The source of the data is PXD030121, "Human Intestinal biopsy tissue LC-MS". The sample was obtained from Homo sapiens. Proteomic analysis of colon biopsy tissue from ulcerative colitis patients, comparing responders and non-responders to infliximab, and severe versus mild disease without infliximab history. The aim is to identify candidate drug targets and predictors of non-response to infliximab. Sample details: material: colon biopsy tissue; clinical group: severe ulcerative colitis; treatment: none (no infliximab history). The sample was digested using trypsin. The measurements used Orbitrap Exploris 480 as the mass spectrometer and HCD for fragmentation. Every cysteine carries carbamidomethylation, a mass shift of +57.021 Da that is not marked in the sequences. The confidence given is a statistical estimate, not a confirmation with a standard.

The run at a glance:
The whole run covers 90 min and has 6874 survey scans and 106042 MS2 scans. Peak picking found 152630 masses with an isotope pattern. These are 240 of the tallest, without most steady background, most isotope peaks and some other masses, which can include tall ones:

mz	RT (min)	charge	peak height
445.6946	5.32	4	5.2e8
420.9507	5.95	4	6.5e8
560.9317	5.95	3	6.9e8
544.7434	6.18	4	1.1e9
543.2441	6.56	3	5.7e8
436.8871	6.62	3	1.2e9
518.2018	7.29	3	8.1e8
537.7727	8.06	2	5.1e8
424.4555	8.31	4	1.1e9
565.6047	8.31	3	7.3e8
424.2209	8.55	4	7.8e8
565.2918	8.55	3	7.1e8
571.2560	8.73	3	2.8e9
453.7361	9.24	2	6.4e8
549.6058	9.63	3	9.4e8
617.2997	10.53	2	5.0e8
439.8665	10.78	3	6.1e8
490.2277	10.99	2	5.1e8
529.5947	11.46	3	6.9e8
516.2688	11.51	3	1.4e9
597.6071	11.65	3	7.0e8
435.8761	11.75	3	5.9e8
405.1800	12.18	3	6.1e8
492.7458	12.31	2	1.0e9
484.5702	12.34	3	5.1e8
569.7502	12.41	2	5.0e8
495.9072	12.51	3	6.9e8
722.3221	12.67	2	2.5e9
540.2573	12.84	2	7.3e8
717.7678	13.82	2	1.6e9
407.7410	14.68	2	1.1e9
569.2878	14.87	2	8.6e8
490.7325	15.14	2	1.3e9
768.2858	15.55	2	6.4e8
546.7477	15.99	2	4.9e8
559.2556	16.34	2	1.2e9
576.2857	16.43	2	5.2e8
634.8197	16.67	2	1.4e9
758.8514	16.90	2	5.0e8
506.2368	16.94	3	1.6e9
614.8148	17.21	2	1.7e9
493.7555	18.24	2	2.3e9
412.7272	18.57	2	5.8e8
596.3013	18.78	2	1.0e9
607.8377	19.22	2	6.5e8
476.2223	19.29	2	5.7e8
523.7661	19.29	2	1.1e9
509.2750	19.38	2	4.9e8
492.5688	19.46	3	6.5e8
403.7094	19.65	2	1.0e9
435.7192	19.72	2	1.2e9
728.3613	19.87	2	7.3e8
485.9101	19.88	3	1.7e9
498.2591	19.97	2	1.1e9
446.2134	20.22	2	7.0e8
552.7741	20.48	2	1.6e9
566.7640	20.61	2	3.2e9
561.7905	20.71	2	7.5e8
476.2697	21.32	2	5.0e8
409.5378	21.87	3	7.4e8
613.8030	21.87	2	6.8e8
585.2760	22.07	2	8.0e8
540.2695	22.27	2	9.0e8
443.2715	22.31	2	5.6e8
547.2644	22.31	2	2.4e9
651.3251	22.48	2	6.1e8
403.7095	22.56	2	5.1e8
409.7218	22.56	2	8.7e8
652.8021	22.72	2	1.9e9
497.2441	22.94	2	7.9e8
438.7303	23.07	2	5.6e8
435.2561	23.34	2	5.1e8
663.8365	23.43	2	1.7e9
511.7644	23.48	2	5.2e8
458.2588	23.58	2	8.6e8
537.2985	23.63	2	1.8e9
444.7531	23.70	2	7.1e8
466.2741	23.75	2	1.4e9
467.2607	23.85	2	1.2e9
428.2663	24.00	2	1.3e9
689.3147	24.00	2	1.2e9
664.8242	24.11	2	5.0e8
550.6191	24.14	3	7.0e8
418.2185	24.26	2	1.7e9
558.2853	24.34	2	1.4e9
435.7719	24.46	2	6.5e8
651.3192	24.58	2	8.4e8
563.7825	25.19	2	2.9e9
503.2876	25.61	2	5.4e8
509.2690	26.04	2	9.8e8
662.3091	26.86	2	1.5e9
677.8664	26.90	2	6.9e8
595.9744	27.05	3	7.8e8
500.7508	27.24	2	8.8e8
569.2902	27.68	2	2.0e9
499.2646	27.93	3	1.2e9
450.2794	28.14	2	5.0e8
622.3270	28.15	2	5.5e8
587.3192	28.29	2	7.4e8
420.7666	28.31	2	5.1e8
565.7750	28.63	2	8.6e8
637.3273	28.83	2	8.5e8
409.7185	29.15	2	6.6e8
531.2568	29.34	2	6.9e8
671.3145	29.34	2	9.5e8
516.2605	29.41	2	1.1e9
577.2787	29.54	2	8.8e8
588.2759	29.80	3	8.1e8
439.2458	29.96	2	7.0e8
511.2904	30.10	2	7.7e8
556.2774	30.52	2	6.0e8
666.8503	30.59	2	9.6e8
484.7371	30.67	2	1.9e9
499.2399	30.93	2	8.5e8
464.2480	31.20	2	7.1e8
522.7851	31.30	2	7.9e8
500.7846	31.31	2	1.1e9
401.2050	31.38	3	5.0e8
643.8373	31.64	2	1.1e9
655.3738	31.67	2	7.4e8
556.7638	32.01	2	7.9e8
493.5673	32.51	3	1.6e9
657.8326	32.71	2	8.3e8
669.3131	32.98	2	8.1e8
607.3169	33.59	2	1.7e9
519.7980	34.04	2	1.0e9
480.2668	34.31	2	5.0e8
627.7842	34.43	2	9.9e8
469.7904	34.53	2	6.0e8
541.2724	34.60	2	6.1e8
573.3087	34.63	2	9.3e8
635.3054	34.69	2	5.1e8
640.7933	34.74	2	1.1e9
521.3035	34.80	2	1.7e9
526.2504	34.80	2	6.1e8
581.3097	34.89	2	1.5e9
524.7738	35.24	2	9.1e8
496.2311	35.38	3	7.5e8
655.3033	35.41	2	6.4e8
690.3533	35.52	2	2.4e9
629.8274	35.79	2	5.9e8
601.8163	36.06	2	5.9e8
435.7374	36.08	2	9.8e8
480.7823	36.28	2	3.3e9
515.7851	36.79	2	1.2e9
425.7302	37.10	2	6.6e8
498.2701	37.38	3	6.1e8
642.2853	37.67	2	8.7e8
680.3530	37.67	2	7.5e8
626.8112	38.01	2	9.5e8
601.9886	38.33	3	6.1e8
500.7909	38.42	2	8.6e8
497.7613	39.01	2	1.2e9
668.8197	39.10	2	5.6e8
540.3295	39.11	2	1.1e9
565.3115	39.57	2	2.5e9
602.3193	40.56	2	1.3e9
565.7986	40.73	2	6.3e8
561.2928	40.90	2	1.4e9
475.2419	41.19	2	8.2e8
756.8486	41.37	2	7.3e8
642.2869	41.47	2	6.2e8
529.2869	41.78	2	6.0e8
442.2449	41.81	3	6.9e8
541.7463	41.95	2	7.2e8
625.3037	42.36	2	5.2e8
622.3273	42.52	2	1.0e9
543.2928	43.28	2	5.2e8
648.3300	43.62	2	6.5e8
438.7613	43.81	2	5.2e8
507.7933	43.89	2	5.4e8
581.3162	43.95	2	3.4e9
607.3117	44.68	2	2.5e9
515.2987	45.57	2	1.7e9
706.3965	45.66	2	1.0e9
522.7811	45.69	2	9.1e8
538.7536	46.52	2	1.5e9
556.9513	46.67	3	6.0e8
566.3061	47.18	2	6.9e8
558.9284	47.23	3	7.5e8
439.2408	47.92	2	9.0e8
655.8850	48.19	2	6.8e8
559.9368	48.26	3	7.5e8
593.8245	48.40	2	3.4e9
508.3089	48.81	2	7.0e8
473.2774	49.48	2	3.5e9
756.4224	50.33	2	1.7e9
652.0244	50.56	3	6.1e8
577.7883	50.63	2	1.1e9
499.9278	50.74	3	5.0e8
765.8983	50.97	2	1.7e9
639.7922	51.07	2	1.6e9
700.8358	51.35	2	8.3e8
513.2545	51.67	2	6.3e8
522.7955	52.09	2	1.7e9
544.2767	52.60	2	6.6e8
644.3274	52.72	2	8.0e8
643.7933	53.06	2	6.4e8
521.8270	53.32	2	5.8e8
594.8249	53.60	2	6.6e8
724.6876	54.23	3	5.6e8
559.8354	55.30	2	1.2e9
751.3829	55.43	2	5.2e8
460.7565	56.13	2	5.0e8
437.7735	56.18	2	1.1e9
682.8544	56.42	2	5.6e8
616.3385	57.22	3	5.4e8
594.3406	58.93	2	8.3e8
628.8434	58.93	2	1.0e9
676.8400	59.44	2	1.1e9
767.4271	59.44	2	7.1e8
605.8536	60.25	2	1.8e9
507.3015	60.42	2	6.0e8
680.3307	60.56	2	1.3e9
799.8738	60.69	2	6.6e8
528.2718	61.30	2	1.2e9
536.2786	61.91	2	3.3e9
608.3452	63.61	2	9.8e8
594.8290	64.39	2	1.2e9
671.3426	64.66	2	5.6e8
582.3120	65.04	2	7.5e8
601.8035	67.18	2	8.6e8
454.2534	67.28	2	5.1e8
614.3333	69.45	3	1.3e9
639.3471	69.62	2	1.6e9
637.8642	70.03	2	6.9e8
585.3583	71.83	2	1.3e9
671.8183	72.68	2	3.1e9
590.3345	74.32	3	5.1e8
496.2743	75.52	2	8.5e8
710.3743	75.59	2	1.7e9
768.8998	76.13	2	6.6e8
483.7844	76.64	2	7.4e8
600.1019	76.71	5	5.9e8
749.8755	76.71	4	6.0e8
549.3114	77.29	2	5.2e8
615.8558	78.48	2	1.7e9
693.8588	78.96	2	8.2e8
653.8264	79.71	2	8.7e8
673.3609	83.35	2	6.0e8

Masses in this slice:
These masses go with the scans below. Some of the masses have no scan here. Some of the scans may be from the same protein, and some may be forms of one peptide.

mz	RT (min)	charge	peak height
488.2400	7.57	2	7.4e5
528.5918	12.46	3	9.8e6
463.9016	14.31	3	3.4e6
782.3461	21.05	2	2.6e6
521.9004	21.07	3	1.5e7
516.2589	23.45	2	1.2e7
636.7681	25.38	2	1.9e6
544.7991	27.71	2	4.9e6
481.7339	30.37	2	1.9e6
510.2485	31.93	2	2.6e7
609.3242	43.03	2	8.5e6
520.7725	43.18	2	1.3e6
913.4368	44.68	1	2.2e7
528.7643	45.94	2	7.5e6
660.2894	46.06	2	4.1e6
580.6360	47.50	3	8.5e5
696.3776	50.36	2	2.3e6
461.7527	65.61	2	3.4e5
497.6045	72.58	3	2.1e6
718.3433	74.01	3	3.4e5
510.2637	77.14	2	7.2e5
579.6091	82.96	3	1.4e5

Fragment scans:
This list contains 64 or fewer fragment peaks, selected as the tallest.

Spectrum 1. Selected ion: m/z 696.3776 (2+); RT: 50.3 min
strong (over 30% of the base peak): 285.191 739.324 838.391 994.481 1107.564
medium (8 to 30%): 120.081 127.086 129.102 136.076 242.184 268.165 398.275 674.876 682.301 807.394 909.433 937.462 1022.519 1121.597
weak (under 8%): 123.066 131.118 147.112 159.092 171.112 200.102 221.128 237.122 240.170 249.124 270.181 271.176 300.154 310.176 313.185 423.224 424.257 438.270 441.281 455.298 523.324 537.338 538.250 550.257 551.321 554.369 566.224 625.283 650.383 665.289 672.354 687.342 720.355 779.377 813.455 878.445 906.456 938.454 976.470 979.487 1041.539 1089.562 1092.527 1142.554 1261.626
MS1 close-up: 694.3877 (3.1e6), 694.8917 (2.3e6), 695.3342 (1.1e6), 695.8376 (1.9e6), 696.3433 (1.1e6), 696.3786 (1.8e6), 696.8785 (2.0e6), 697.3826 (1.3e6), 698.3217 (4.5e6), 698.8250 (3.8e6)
Ranked matches:
1. IK[Carbamyl]IGVVGGSDFEK (confidence 90%)
Annotated peaks:
imm F	120.08
y1-H2O	129.10
y1	147.11
IG internal	171.11
b2-NH3	268.17
IGV internal	270.18
b2	285.19
GVVG internal	313.19
b3	398.28
y3	423.22
b4-NH3	438.27
K[Carbamyl]IGV internal	441.28
b4	455.30
b5-NH3	537.34
y4	538.25
b5	554.37
y5	625.28
y6	682.30
y7	739.32
y8	838.39
y9	937.46
y10-H2O	976.47
y10	994.48
y11-H2O	1089.56
y11	1107.56
y12-NH3	1261.63

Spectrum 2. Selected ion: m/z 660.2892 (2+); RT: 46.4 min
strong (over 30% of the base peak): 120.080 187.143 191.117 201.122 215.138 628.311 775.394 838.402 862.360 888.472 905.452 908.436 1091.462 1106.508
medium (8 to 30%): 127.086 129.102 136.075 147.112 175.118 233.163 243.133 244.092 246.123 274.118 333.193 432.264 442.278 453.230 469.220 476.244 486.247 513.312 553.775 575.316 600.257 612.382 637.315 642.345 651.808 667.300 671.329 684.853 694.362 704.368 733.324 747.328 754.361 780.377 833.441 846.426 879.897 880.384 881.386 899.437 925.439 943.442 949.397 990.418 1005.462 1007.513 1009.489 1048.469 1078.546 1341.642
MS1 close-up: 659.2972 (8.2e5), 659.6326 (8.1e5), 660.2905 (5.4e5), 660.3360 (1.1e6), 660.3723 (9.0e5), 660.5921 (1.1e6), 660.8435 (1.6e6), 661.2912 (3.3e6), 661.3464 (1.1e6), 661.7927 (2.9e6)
Ranked matches:
1. EVTQDFMMYR (confidence 98%)
Annotated peaks:
imm F	120.08
imm Y	136.08
y1	175.12
a2	201.12
y3	469.22
y4	600.26
y5	747.33
y6	862.36
y7	990.42
y8	1091.46

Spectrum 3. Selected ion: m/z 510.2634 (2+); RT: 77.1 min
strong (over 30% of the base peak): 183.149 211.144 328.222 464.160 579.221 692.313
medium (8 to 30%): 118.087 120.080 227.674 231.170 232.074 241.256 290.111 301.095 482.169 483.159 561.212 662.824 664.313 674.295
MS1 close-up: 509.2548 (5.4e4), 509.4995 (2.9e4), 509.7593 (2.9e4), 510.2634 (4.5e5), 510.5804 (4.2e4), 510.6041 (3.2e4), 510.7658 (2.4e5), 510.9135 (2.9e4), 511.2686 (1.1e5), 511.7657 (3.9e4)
Ranked matches:
1. CASYPIPLV (confidence 99%)
Annotated peaks:
y1	118.09
PI-CO internal	183.15
PI internal	211.14
y2	231.17
b2	232.07
b3-H2O	301.10
y3	328.22
b4-H2O	464.16
b4	482.17
b5-H2O	561.21
b5	579.22
b6-H2O	674.30

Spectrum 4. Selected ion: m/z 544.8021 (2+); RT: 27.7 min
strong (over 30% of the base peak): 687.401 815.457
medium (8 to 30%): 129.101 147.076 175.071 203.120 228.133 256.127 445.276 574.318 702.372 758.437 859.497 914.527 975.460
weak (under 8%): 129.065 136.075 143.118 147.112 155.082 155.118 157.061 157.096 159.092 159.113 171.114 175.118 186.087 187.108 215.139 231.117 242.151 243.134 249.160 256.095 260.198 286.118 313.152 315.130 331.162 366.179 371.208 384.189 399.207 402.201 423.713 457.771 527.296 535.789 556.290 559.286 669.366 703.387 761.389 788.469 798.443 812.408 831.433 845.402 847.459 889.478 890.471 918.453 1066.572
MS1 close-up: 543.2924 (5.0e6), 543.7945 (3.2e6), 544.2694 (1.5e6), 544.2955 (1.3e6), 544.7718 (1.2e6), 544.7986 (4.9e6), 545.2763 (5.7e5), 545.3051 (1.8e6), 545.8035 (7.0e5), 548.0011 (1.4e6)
Ranked matches:
1. SSVGALEGQLK (confidence 90%)
Annotated peaks:
GA internal	129.07
y1-H2O	129.10
a2	147.08
y1	147.11
b2-H2O	157.06
VG internal	157.10
SV-CO internal	159.11
b2	175.07
GQ internal	186.09
SV internal	187.11
LE-CO internal	215.14
VGA internal	228.13
QL internal	242.15
LE internal	243.13
b3-H2O	256.13
y2	260.20
b4-H2O	313.15
EGQ internal	315.13
b4	331.16
y7-NH3++	371.21
b5-H2O	384.19
b5	402.20
y4	445.28
y9++	457.77
precursor-H2O++	535.79
y5	574.32
y6	687.40
y7	758.44
y8-NH3	798.44
y8	815.46
y9	914.53

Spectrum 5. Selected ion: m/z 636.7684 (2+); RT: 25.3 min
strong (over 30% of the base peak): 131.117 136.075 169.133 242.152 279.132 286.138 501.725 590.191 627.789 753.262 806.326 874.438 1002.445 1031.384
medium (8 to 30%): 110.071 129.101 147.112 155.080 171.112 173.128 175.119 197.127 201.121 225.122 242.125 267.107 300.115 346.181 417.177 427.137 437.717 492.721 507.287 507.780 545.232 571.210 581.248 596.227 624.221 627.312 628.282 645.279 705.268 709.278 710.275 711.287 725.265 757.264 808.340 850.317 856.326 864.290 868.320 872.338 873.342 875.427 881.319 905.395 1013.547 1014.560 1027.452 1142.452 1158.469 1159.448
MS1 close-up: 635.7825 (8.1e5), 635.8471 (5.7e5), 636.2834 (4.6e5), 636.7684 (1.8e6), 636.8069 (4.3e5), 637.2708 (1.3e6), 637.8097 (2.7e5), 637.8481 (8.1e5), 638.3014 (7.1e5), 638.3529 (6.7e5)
Ranked matches:
1. IQYYCHEPY (confidence 99%)
Annotated peaks:
imm H	110.07
imm Y	136.08
b2-NH3	225.12
b2	242.15
y2	279.13
CHE internal	427.14
y4	545.23
y8-H2O++	571.21
YYCH internal	624.22
y5	705.27
b5-NH3	711.29
y6-H2O	850.32
y6	868.32
y7	1031.38
y8	1159.45

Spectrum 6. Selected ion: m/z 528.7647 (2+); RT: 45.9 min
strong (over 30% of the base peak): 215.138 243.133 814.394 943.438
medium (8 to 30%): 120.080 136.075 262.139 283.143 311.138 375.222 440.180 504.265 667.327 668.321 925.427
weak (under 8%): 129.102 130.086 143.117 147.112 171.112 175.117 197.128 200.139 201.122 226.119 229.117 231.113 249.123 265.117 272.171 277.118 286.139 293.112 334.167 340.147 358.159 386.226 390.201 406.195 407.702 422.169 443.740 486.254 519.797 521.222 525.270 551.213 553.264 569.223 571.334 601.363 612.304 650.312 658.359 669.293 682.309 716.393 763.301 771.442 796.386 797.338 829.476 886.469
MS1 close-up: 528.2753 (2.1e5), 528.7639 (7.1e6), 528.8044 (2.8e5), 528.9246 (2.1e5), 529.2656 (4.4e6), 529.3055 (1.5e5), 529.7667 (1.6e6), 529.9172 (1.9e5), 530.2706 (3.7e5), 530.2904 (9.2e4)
Ranked matches:
1. IEFYELDK (confidence 99%)
Annotated peaks:
imm F	120.08
y1-H2O	129.10
y1-NH3	130.09
imm Y	136.08
y1	147.11
LD-CO internal	201.12
a2	215.14
LD internal	229.12
b2	243.13
EF-CO internal	249.12
y2	262.14
YE-CO internal	265.12
EF internal	277.12
FY-CO internal	283.14
YE internal	293.11
FY internal	311.14
y5++	334.17
ELD-H2O internal	340.15
ELD internal	358.16
y3	375.22
b3	390.20
YEL internal	406.20
y6++	407.70
EFY-H2O internal	422.17
EFY internal	440.18
y4-H2O	486.25
y4	504.27
YELD internal	521.22
a4	525.27
b4	553.26
EFYE internal	569.22
y5	667.33
b5	682.31
y6-H2O	796.39
y6	814.39
y7-H2O	925.43
y7	943.44

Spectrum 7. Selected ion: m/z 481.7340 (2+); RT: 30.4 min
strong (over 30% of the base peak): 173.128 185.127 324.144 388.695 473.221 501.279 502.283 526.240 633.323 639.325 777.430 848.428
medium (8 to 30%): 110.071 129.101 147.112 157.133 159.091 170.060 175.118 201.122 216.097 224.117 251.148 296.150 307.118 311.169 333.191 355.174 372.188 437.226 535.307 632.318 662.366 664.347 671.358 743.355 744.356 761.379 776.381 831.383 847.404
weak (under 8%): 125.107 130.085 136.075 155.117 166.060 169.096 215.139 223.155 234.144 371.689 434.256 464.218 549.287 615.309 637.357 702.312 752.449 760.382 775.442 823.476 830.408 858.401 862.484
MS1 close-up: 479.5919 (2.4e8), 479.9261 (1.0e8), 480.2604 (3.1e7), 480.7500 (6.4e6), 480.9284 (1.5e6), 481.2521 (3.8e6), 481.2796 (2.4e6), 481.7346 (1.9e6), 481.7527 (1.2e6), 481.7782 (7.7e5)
Ranked matches:
1. WHLGMYR (confidence 95%)
Annotated peaks:
imm H	110.07
imm Y	136.08
imm W	159.09
y1	175.12
a2	296.15
b2	324.14
y6++	388.70
b3	437.23
precursor-NH3++	473.22
y4	526.24
y5	639.33
y6	776.38
Likely interfering peptide: LSQMPAWK, charge 2, m/z 480.75; its peaks: y1 147.11, b2 201.12, y2 333.19, y4 501.28, y5 632.32, y6 760.38, y7 847.40

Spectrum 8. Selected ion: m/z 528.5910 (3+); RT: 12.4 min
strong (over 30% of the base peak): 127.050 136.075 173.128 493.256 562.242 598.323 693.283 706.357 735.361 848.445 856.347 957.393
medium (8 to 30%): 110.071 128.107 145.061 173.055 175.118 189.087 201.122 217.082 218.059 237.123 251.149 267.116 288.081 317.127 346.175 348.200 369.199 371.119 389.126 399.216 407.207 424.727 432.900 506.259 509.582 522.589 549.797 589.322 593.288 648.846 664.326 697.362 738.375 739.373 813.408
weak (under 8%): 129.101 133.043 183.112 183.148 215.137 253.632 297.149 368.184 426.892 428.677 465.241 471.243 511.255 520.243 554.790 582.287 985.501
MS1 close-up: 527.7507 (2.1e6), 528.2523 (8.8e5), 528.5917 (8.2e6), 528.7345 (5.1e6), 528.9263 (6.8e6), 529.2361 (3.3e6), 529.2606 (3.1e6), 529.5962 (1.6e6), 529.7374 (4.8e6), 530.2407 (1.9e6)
Ranked matches:
1. GDDTPLHLAASHGHR (confidence 99%)
Annotated peaks:
imm H	110.07
a2	145.06
b2	173.06
y1	175.12
DT-CO internal	189.09
DT internal	217.08
LH internal	251.15
y4++	253.63
b3	288.08
y5++	297.15
PLH internal	348.20
y7++	368.18
y3	369.20
b4-H2O	371.12
b4	389.13
y8++	424.73
y12+++	432.90
y13+++	471.24
y9++	493.26
y4	506.26
y14+++	509.58
precursor-H2O+++	522.59
y10++	549.80
y11-H2O++	589.32
y5	593.29
y11++	598.32
y12++	648.85
y6	664.33
y13-H2O++	697.36
y13++	706.36
y7	735.36
y8	848.45
y9	985.50
Likely interfering peptide: VTYMEEER, charge 2, m/z 528.73; its peaks: b2 201.12, y4 562.24, y5 693.28, y6 856.35, y7 957.39

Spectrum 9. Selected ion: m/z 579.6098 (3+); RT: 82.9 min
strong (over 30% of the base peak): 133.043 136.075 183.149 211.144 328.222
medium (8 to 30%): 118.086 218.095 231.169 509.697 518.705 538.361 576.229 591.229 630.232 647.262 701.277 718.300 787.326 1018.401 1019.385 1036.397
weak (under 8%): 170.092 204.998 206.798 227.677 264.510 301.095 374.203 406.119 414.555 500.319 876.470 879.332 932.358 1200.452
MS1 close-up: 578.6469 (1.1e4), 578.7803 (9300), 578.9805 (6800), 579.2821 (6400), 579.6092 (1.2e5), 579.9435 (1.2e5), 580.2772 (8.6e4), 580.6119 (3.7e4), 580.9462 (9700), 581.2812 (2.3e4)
Compared with scan 3, this peptide measures about 717.30 Da heavier. Shared peaks include that scan's y1, y2 and y3.
Ranked matches:
1. NMCGLAACASYPIPLV (confidence 99%)
Annotated peaks:
y1	118.09
imm C(cam)	133.04
imm Y	136.08
PI-CO internal	183.15
PI internal	211.14
a2	218.10
y2	231.17
y3	328.22
YPI internal	374.20
b3	406.12
y5	538.36
b5	576.23
b6-NH3	630.23
b6	647.26
b7-NH3	701.28
b7	718.30
b10	1036.40

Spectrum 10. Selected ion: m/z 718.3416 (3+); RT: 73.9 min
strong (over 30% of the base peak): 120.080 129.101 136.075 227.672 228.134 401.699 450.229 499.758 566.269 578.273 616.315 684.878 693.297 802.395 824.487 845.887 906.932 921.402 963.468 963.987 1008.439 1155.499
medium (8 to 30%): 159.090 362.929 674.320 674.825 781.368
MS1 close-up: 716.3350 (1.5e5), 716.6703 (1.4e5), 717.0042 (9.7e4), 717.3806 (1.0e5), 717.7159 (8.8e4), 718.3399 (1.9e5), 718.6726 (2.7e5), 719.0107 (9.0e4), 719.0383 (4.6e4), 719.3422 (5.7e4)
Ranked matches:
1. LDHLHWPVFSDLDNMASR (confidence 99%)
Annotated peaks:
imm F	120.08
imm W	159.09
b6++	401.70
b7++	450.23
b8++	499.76
y5	578.27
b5	616.32
b11++	674.32
b11++ iso1	674.83
y6	693.30
b6	802.40
y8	921.40
y9	1008.44
y10	1155.50

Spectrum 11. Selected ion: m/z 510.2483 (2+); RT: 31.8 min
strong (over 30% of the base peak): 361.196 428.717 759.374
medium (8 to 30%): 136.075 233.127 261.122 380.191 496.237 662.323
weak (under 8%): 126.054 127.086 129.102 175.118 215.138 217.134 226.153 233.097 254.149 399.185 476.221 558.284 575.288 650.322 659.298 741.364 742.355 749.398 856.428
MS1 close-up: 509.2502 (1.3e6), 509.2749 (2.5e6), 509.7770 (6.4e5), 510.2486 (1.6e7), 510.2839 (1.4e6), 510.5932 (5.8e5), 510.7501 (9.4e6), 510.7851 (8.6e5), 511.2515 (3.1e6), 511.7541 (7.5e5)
Ranked matches:
1. YPPSVDWR (confidence 99%)
Annotated peaks:
imm Y	136.08
y1	175.12
a2	233.13
b2	261.12
y2	361.20
y6++	380.19
PSVD internal	399.19
y7++	428.72
y3	476.22
PPSVD internal	496.24
y4	575.29
b6	659.30
y5	662.32
y6-H2O	741.36
y6-NH3	742.36
y6	759.37
y7	856.43

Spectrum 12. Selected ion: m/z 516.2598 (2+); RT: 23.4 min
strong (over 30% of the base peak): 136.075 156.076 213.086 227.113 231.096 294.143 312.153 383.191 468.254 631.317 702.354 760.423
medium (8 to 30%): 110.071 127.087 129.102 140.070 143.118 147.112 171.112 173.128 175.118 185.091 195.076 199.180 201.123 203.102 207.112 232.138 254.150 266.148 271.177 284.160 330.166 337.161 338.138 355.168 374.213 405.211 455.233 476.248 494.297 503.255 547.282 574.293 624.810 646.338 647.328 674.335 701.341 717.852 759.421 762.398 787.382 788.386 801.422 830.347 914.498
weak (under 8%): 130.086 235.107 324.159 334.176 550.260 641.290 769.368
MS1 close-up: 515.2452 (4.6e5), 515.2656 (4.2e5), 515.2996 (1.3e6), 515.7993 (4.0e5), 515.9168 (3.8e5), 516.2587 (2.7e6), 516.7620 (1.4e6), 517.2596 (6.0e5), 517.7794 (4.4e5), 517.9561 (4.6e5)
Ranked matches:
1. ETVAYLQAH (confidence 99%)
Annotated peaks:
imm H	110.07
imm Y	136.08
VA-CO internal	143.12
y1	156.08
VA internal	171.11
TV-CO internal	173.13
TV internal	201.12
a2	203.10
AY-CO internal	207.11
b2-H2O	213.09
y2	227.11
b2	231.10
AY internal	235.11
b3-H2O	312.15
b3	330.17
VAY internal	334.18
y3-H2O	337.16
y3	355.17
b4-H2O	383.19
YLQ internal	405.21
y4	468.25
AYLQ internal	476.25
y5	631.32
y6	702.35
b7-NH3	788.39
y7	801.42

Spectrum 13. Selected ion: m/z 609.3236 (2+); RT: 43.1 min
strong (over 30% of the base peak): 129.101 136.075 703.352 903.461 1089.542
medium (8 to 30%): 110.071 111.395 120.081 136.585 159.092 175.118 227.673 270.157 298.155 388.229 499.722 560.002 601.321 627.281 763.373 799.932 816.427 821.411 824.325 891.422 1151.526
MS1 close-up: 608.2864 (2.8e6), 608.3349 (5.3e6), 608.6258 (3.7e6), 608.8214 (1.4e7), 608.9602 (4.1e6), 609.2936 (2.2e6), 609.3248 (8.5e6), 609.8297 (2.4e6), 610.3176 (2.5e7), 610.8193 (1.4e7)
Ranked matches:
1. KWSLWEGGVR (confidence 99%)
Annotated peaks:
imm W	159.09
y1	175.12
b2-NH3	298.16
y4	388.23
y6	703.35
y7	816.43
y8	903.46
y9	1089.54

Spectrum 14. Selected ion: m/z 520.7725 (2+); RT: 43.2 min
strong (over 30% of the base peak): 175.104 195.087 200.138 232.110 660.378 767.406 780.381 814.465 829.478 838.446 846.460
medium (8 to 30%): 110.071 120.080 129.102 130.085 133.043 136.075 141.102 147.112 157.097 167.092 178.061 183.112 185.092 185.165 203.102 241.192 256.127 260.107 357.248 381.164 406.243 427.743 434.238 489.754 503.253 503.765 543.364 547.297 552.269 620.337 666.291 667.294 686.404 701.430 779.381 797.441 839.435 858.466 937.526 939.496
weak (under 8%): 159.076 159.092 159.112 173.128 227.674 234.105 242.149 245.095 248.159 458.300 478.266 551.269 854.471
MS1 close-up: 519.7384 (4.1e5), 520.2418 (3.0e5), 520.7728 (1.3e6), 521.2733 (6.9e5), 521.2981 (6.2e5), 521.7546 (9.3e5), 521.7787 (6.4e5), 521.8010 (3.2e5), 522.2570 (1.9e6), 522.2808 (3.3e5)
Ranked matches:
1. TTAFSVWTK (confidence 99%)
Annotated peaks:
imm F	120.08
y1-H2O	129.10
y1-NH3	130.09
y1	147.11
imm W	159.09
a2	175.10
b2-H2O	185.09
b2	203.10
y2	248.16
b3-H2O	256.13
y3	434.24
y5	620.34
y6	767.41
y7	838.45
y8	939.50

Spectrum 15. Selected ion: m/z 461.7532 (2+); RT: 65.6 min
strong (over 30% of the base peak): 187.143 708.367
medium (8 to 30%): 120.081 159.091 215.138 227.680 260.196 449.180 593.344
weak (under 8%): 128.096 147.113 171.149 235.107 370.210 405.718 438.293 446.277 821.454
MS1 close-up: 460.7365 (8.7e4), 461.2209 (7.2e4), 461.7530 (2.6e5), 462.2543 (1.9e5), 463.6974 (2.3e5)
Ranked matches:
1. TIDFWLK (confidence 99%)
Annotated peaks:
imm F	120.08
y1	147.11
imm W	159.09
a2	187.14
b2	215.14
y2	260.20
y3	446.28
DFW internal	449.18
y4	593.34
y5	708.37
y6	821.45

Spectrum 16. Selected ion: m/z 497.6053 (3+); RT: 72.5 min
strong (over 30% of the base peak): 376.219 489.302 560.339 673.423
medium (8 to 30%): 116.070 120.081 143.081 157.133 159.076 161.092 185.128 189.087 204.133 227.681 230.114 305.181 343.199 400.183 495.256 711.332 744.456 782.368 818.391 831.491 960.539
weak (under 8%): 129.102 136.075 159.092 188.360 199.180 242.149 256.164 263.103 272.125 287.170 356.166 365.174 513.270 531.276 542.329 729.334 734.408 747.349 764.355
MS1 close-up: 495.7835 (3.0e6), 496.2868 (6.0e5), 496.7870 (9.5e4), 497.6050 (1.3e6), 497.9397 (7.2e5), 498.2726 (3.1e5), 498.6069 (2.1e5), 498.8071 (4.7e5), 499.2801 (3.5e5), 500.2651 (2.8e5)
Ranked matches:
1. STTGALESAIAIATGK (confidence 99%)
Annotated peaks:
y1-H2O	129.10
AL-CO internal	157.13
TG internal	159.08
a2	161.09
AL internal	185.13
b2	189.09
y2	204.13
TGA internal	230.11
GAL internal	242.15
AIA internal	256.16
b3-H2O	272.13
y3-H2O	287.17
y3	305.18
TGAL internal	343.20
y4	376.22
b5-H2O	400.18
y5	489.30
b6-H2O	513.27
b6	531.28
y6-H2O	542.33
y6	560.34
y7	673.42
b8-H2O	729.33
y8	744.46
b8	747.35
b9	818.39
y9	831.49
y10	960.54

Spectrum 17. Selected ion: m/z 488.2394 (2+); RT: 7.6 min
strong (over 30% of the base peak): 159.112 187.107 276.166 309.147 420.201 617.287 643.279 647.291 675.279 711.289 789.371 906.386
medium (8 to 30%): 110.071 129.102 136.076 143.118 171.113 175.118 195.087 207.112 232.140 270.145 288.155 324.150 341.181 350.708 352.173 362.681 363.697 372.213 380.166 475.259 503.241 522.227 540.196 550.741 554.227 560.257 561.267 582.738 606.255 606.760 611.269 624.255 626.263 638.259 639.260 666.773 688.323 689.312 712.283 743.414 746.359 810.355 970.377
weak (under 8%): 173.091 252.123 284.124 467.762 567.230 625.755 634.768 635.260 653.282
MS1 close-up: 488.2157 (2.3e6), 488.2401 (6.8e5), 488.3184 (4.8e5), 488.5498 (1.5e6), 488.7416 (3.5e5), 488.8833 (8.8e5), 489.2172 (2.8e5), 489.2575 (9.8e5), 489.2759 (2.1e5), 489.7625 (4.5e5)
Ranked matches:
1. SVTAPEDTR (confidence 99%)
Annotated peaks:
a2	159.11
y1	175.12
b2	187.11
b3-H2O	270.15
y2	276.17
b3	288.16
y5++	309.15
b4-H2O	341.18
y5	617.29
y6	688.32
y7	789.37

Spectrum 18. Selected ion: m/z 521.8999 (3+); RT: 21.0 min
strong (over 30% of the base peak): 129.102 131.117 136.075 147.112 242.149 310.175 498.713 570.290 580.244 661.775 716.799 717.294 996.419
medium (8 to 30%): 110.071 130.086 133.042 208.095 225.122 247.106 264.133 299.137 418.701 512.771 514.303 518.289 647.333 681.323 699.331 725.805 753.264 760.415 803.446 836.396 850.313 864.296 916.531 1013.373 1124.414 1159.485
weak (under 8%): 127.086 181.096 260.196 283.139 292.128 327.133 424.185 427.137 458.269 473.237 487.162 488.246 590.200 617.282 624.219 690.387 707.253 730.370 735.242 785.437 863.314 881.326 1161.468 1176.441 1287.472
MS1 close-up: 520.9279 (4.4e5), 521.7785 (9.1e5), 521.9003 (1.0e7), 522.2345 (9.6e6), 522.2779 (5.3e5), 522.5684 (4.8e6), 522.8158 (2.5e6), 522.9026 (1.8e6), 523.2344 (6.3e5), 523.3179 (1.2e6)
Relative to scan 5, this peptide measures about 291.16 Da heavier. The peaks in common include scan 5's b2. Shifted by that mass: scan 5's y2 to 570.29 (y4 here), y4 to 836.40 (y6 here), y5 to 996.42 (y7 here), y6 to 1159.49 (y8 here).
Ranked matches:
1. IQYYCHEPYYK (confidence 99%)
Annotated peaks:
imm H	110.07
y1-H2O	129.10
y1-NH3	130.09
imm C(cam)	133.04
imm Y	136.08
y1	147.11
b2-NH3	225.12
b2	242.15
QY-CO internal	264.13
QY internal	292.13
YY-CO internal	299.14
y2	310.18
YY internal	327.13
y6++	418.70
PYY internal	424.19
CHE internal	427.14
y3	473.24
YYC internal	487.16
y7++	498.71
y4	570.29
y8++	580.24
YCHE internal	590.20
YYCH internal	624.22
y9++	661.78
y5-H2O	681.32
y5	699.33
y10-H2O++	716.80
y10-NH3++	717.29
y10++	725.81
y6	836.40
y7	996.42
y8	1159.49

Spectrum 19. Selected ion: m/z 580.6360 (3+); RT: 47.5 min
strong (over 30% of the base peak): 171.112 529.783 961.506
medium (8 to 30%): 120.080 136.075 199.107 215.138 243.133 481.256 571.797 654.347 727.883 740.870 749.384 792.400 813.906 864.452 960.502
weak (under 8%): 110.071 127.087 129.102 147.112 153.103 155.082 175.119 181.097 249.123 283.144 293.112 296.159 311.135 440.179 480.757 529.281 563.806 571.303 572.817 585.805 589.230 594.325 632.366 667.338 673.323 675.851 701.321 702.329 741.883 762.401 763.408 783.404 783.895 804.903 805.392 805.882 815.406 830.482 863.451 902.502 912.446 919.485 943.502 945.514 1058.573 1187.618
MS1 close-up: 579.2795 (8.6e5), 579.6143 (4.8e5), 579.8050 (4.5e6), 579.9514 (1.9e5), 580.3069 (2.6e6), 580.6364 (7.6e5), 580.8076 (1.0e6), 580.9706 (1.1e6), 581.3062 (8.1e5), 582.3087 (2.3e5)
Ranked matches:
1. IEFYELDKK[Carbamyl]ENIR (confidence 45%)
2. IEFYELDK[Carbamyl]KENIR (confidence 40%)
Localization is not certain.
Annotated peaks (first sequence):
imm F	120.08
imm Y	136.08
y1	175.12
a2	215.14
b2	243.13
EFY internal	440.18
y9-NH3++	585.81
y9++	594.33
y10-NH3++	667.34
y10++	675.85
y11-NH3++	740.87
y11++	749.38
y12-H2O++	804.90
y12-NH3++	805.39
y12++	813.91
y6	830.48
y7	945.51

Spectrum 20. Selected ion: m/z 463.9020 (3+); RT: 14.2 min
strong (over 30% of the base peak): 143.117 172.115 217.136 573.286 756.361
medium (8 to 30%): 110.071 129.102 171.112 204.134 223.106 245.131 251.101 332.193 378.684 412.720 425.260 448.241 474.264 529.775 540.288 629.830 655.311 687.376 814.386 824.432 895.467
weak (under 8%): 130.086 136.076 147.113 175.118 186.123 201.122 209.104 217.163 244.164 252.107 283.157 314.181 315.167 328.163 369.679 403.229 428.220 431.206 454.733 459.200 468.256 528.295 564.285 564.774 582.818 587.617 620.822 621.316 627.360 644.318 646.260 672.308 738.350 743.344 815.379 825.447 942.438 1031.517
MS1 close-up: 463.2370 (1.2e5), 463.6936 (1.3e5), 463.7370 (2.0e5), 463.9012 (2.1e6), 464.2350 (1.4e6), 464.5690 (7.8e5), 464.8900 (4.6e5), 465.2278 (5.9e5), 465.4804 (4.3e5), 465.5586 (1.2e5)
Ranked matches:
1. MISYAHNVAAQGK (confidence 99%)
Annotated peaks:
imm H	110.07
y1-H2O	129.10
y1-NH3	130.09
imm Y	136.08
VA-CO internal	143.12
y1	147.11
VA internal	171.11
y2-H2O	186.12
IS internal	201.12
y2	204.13
AH internal	209.10
a2	217.14
SY-CO internal	223.11
b2	245.13
SY internal	251.10
HN internal	252.11
y3-H2O	314.18
y3-NH3	315.17
AAQG internal	328.16
y3	332.19
y4	403.23
y8++	412.72
y9++	448.24
SYAH internal	459.20
y5	474.26
y10++	529.78
y11-H2O++	564.29
y11-NH3++	564.77
y11++	573.29
y12-H2O++	620.82
y12-NH3++	621.32
y12++	629.83
y7	687.38
y8	824.43
y9	895.47

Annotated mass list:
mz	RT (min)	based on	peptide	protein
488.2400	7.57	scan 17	SVTAPEDTR	PMM2
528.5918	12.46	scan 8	GDDTPLHLAASHGHR	ILK
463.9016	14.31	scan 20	MISYAHNVAAQGK	GDI1
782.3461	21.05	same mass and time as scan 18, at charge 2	IQYYCHEPYYK	C1R
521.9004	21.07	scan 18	IQYYCHEPYYK	C1R
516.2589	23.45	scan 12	ETVAYLQAH	ARHGAP1
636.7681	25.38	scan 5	IQYYCHEPY	C1R
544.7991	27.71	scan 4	SSVGALEGQLK	CTSK
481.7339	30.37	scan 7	WHLGMYR	ARSB
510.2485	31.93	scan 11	YPPSVDWR	CTSH
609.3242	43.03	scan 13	KWSLWEGGVR	ARSB
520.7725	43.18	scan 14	TTAFSVWTK	ELAPOR1
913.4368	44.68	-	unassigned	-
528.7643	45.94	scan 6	IEFYELDK	PMM2
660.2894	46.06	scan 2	EVTQDFMMYR	CTSH
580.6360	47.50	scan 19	IEFYELDKK[Carbamyl]ENIR (site uncertain)	PMM2
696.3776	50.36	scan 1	IK[Carbamyl]IGVVGGSDFEK	PMM2
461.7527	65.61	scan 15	TIDFWLK	ELAPOR1
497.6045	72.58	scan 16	STTGALESAIAIATGK	CTSH
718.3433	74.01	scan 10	LDHLHWPVFSDLDNMASR	EEF2K
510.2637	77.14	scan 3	CASYPIPLV	CTSH
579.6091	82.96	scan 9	NMCGLAACASYPIPLV	CTSH

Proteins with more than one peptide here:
- Scans 1, 6, 17 and 19: 4 peptides of Phosphomannomutase 2 (PMM2, O15305). These scans cover residues 39-51, 142-154 and 230-238 of its 246 residues.
- Scans 2, 3, 9, 11 and 16: 5 peptides of Pro-cathepsin H (CTSH, P09668). These scans cover residues 116-123, 145-160, 254-263 and 320-335 of its 335 residues.
- Scans 5 and 18: 2 peptides of Complement C1r subcomponent (C1R, P00736). These scans cover residues 402-412 of its 705 residues.
- Scans 7 and 13: 2 peptides of Arylsulfatase B (ARSB, P15848). These scans cover residues 146-152 and 318-327 of its 533 residues.
- Scans 14 and 15: 2 peptides of Endosome/lysosome-associated apoptosis and autophagy regulator 1 (ELAPOR1, Q6UXG2). These scans cover residues 246-254 and 904-910 of its 1013 residues.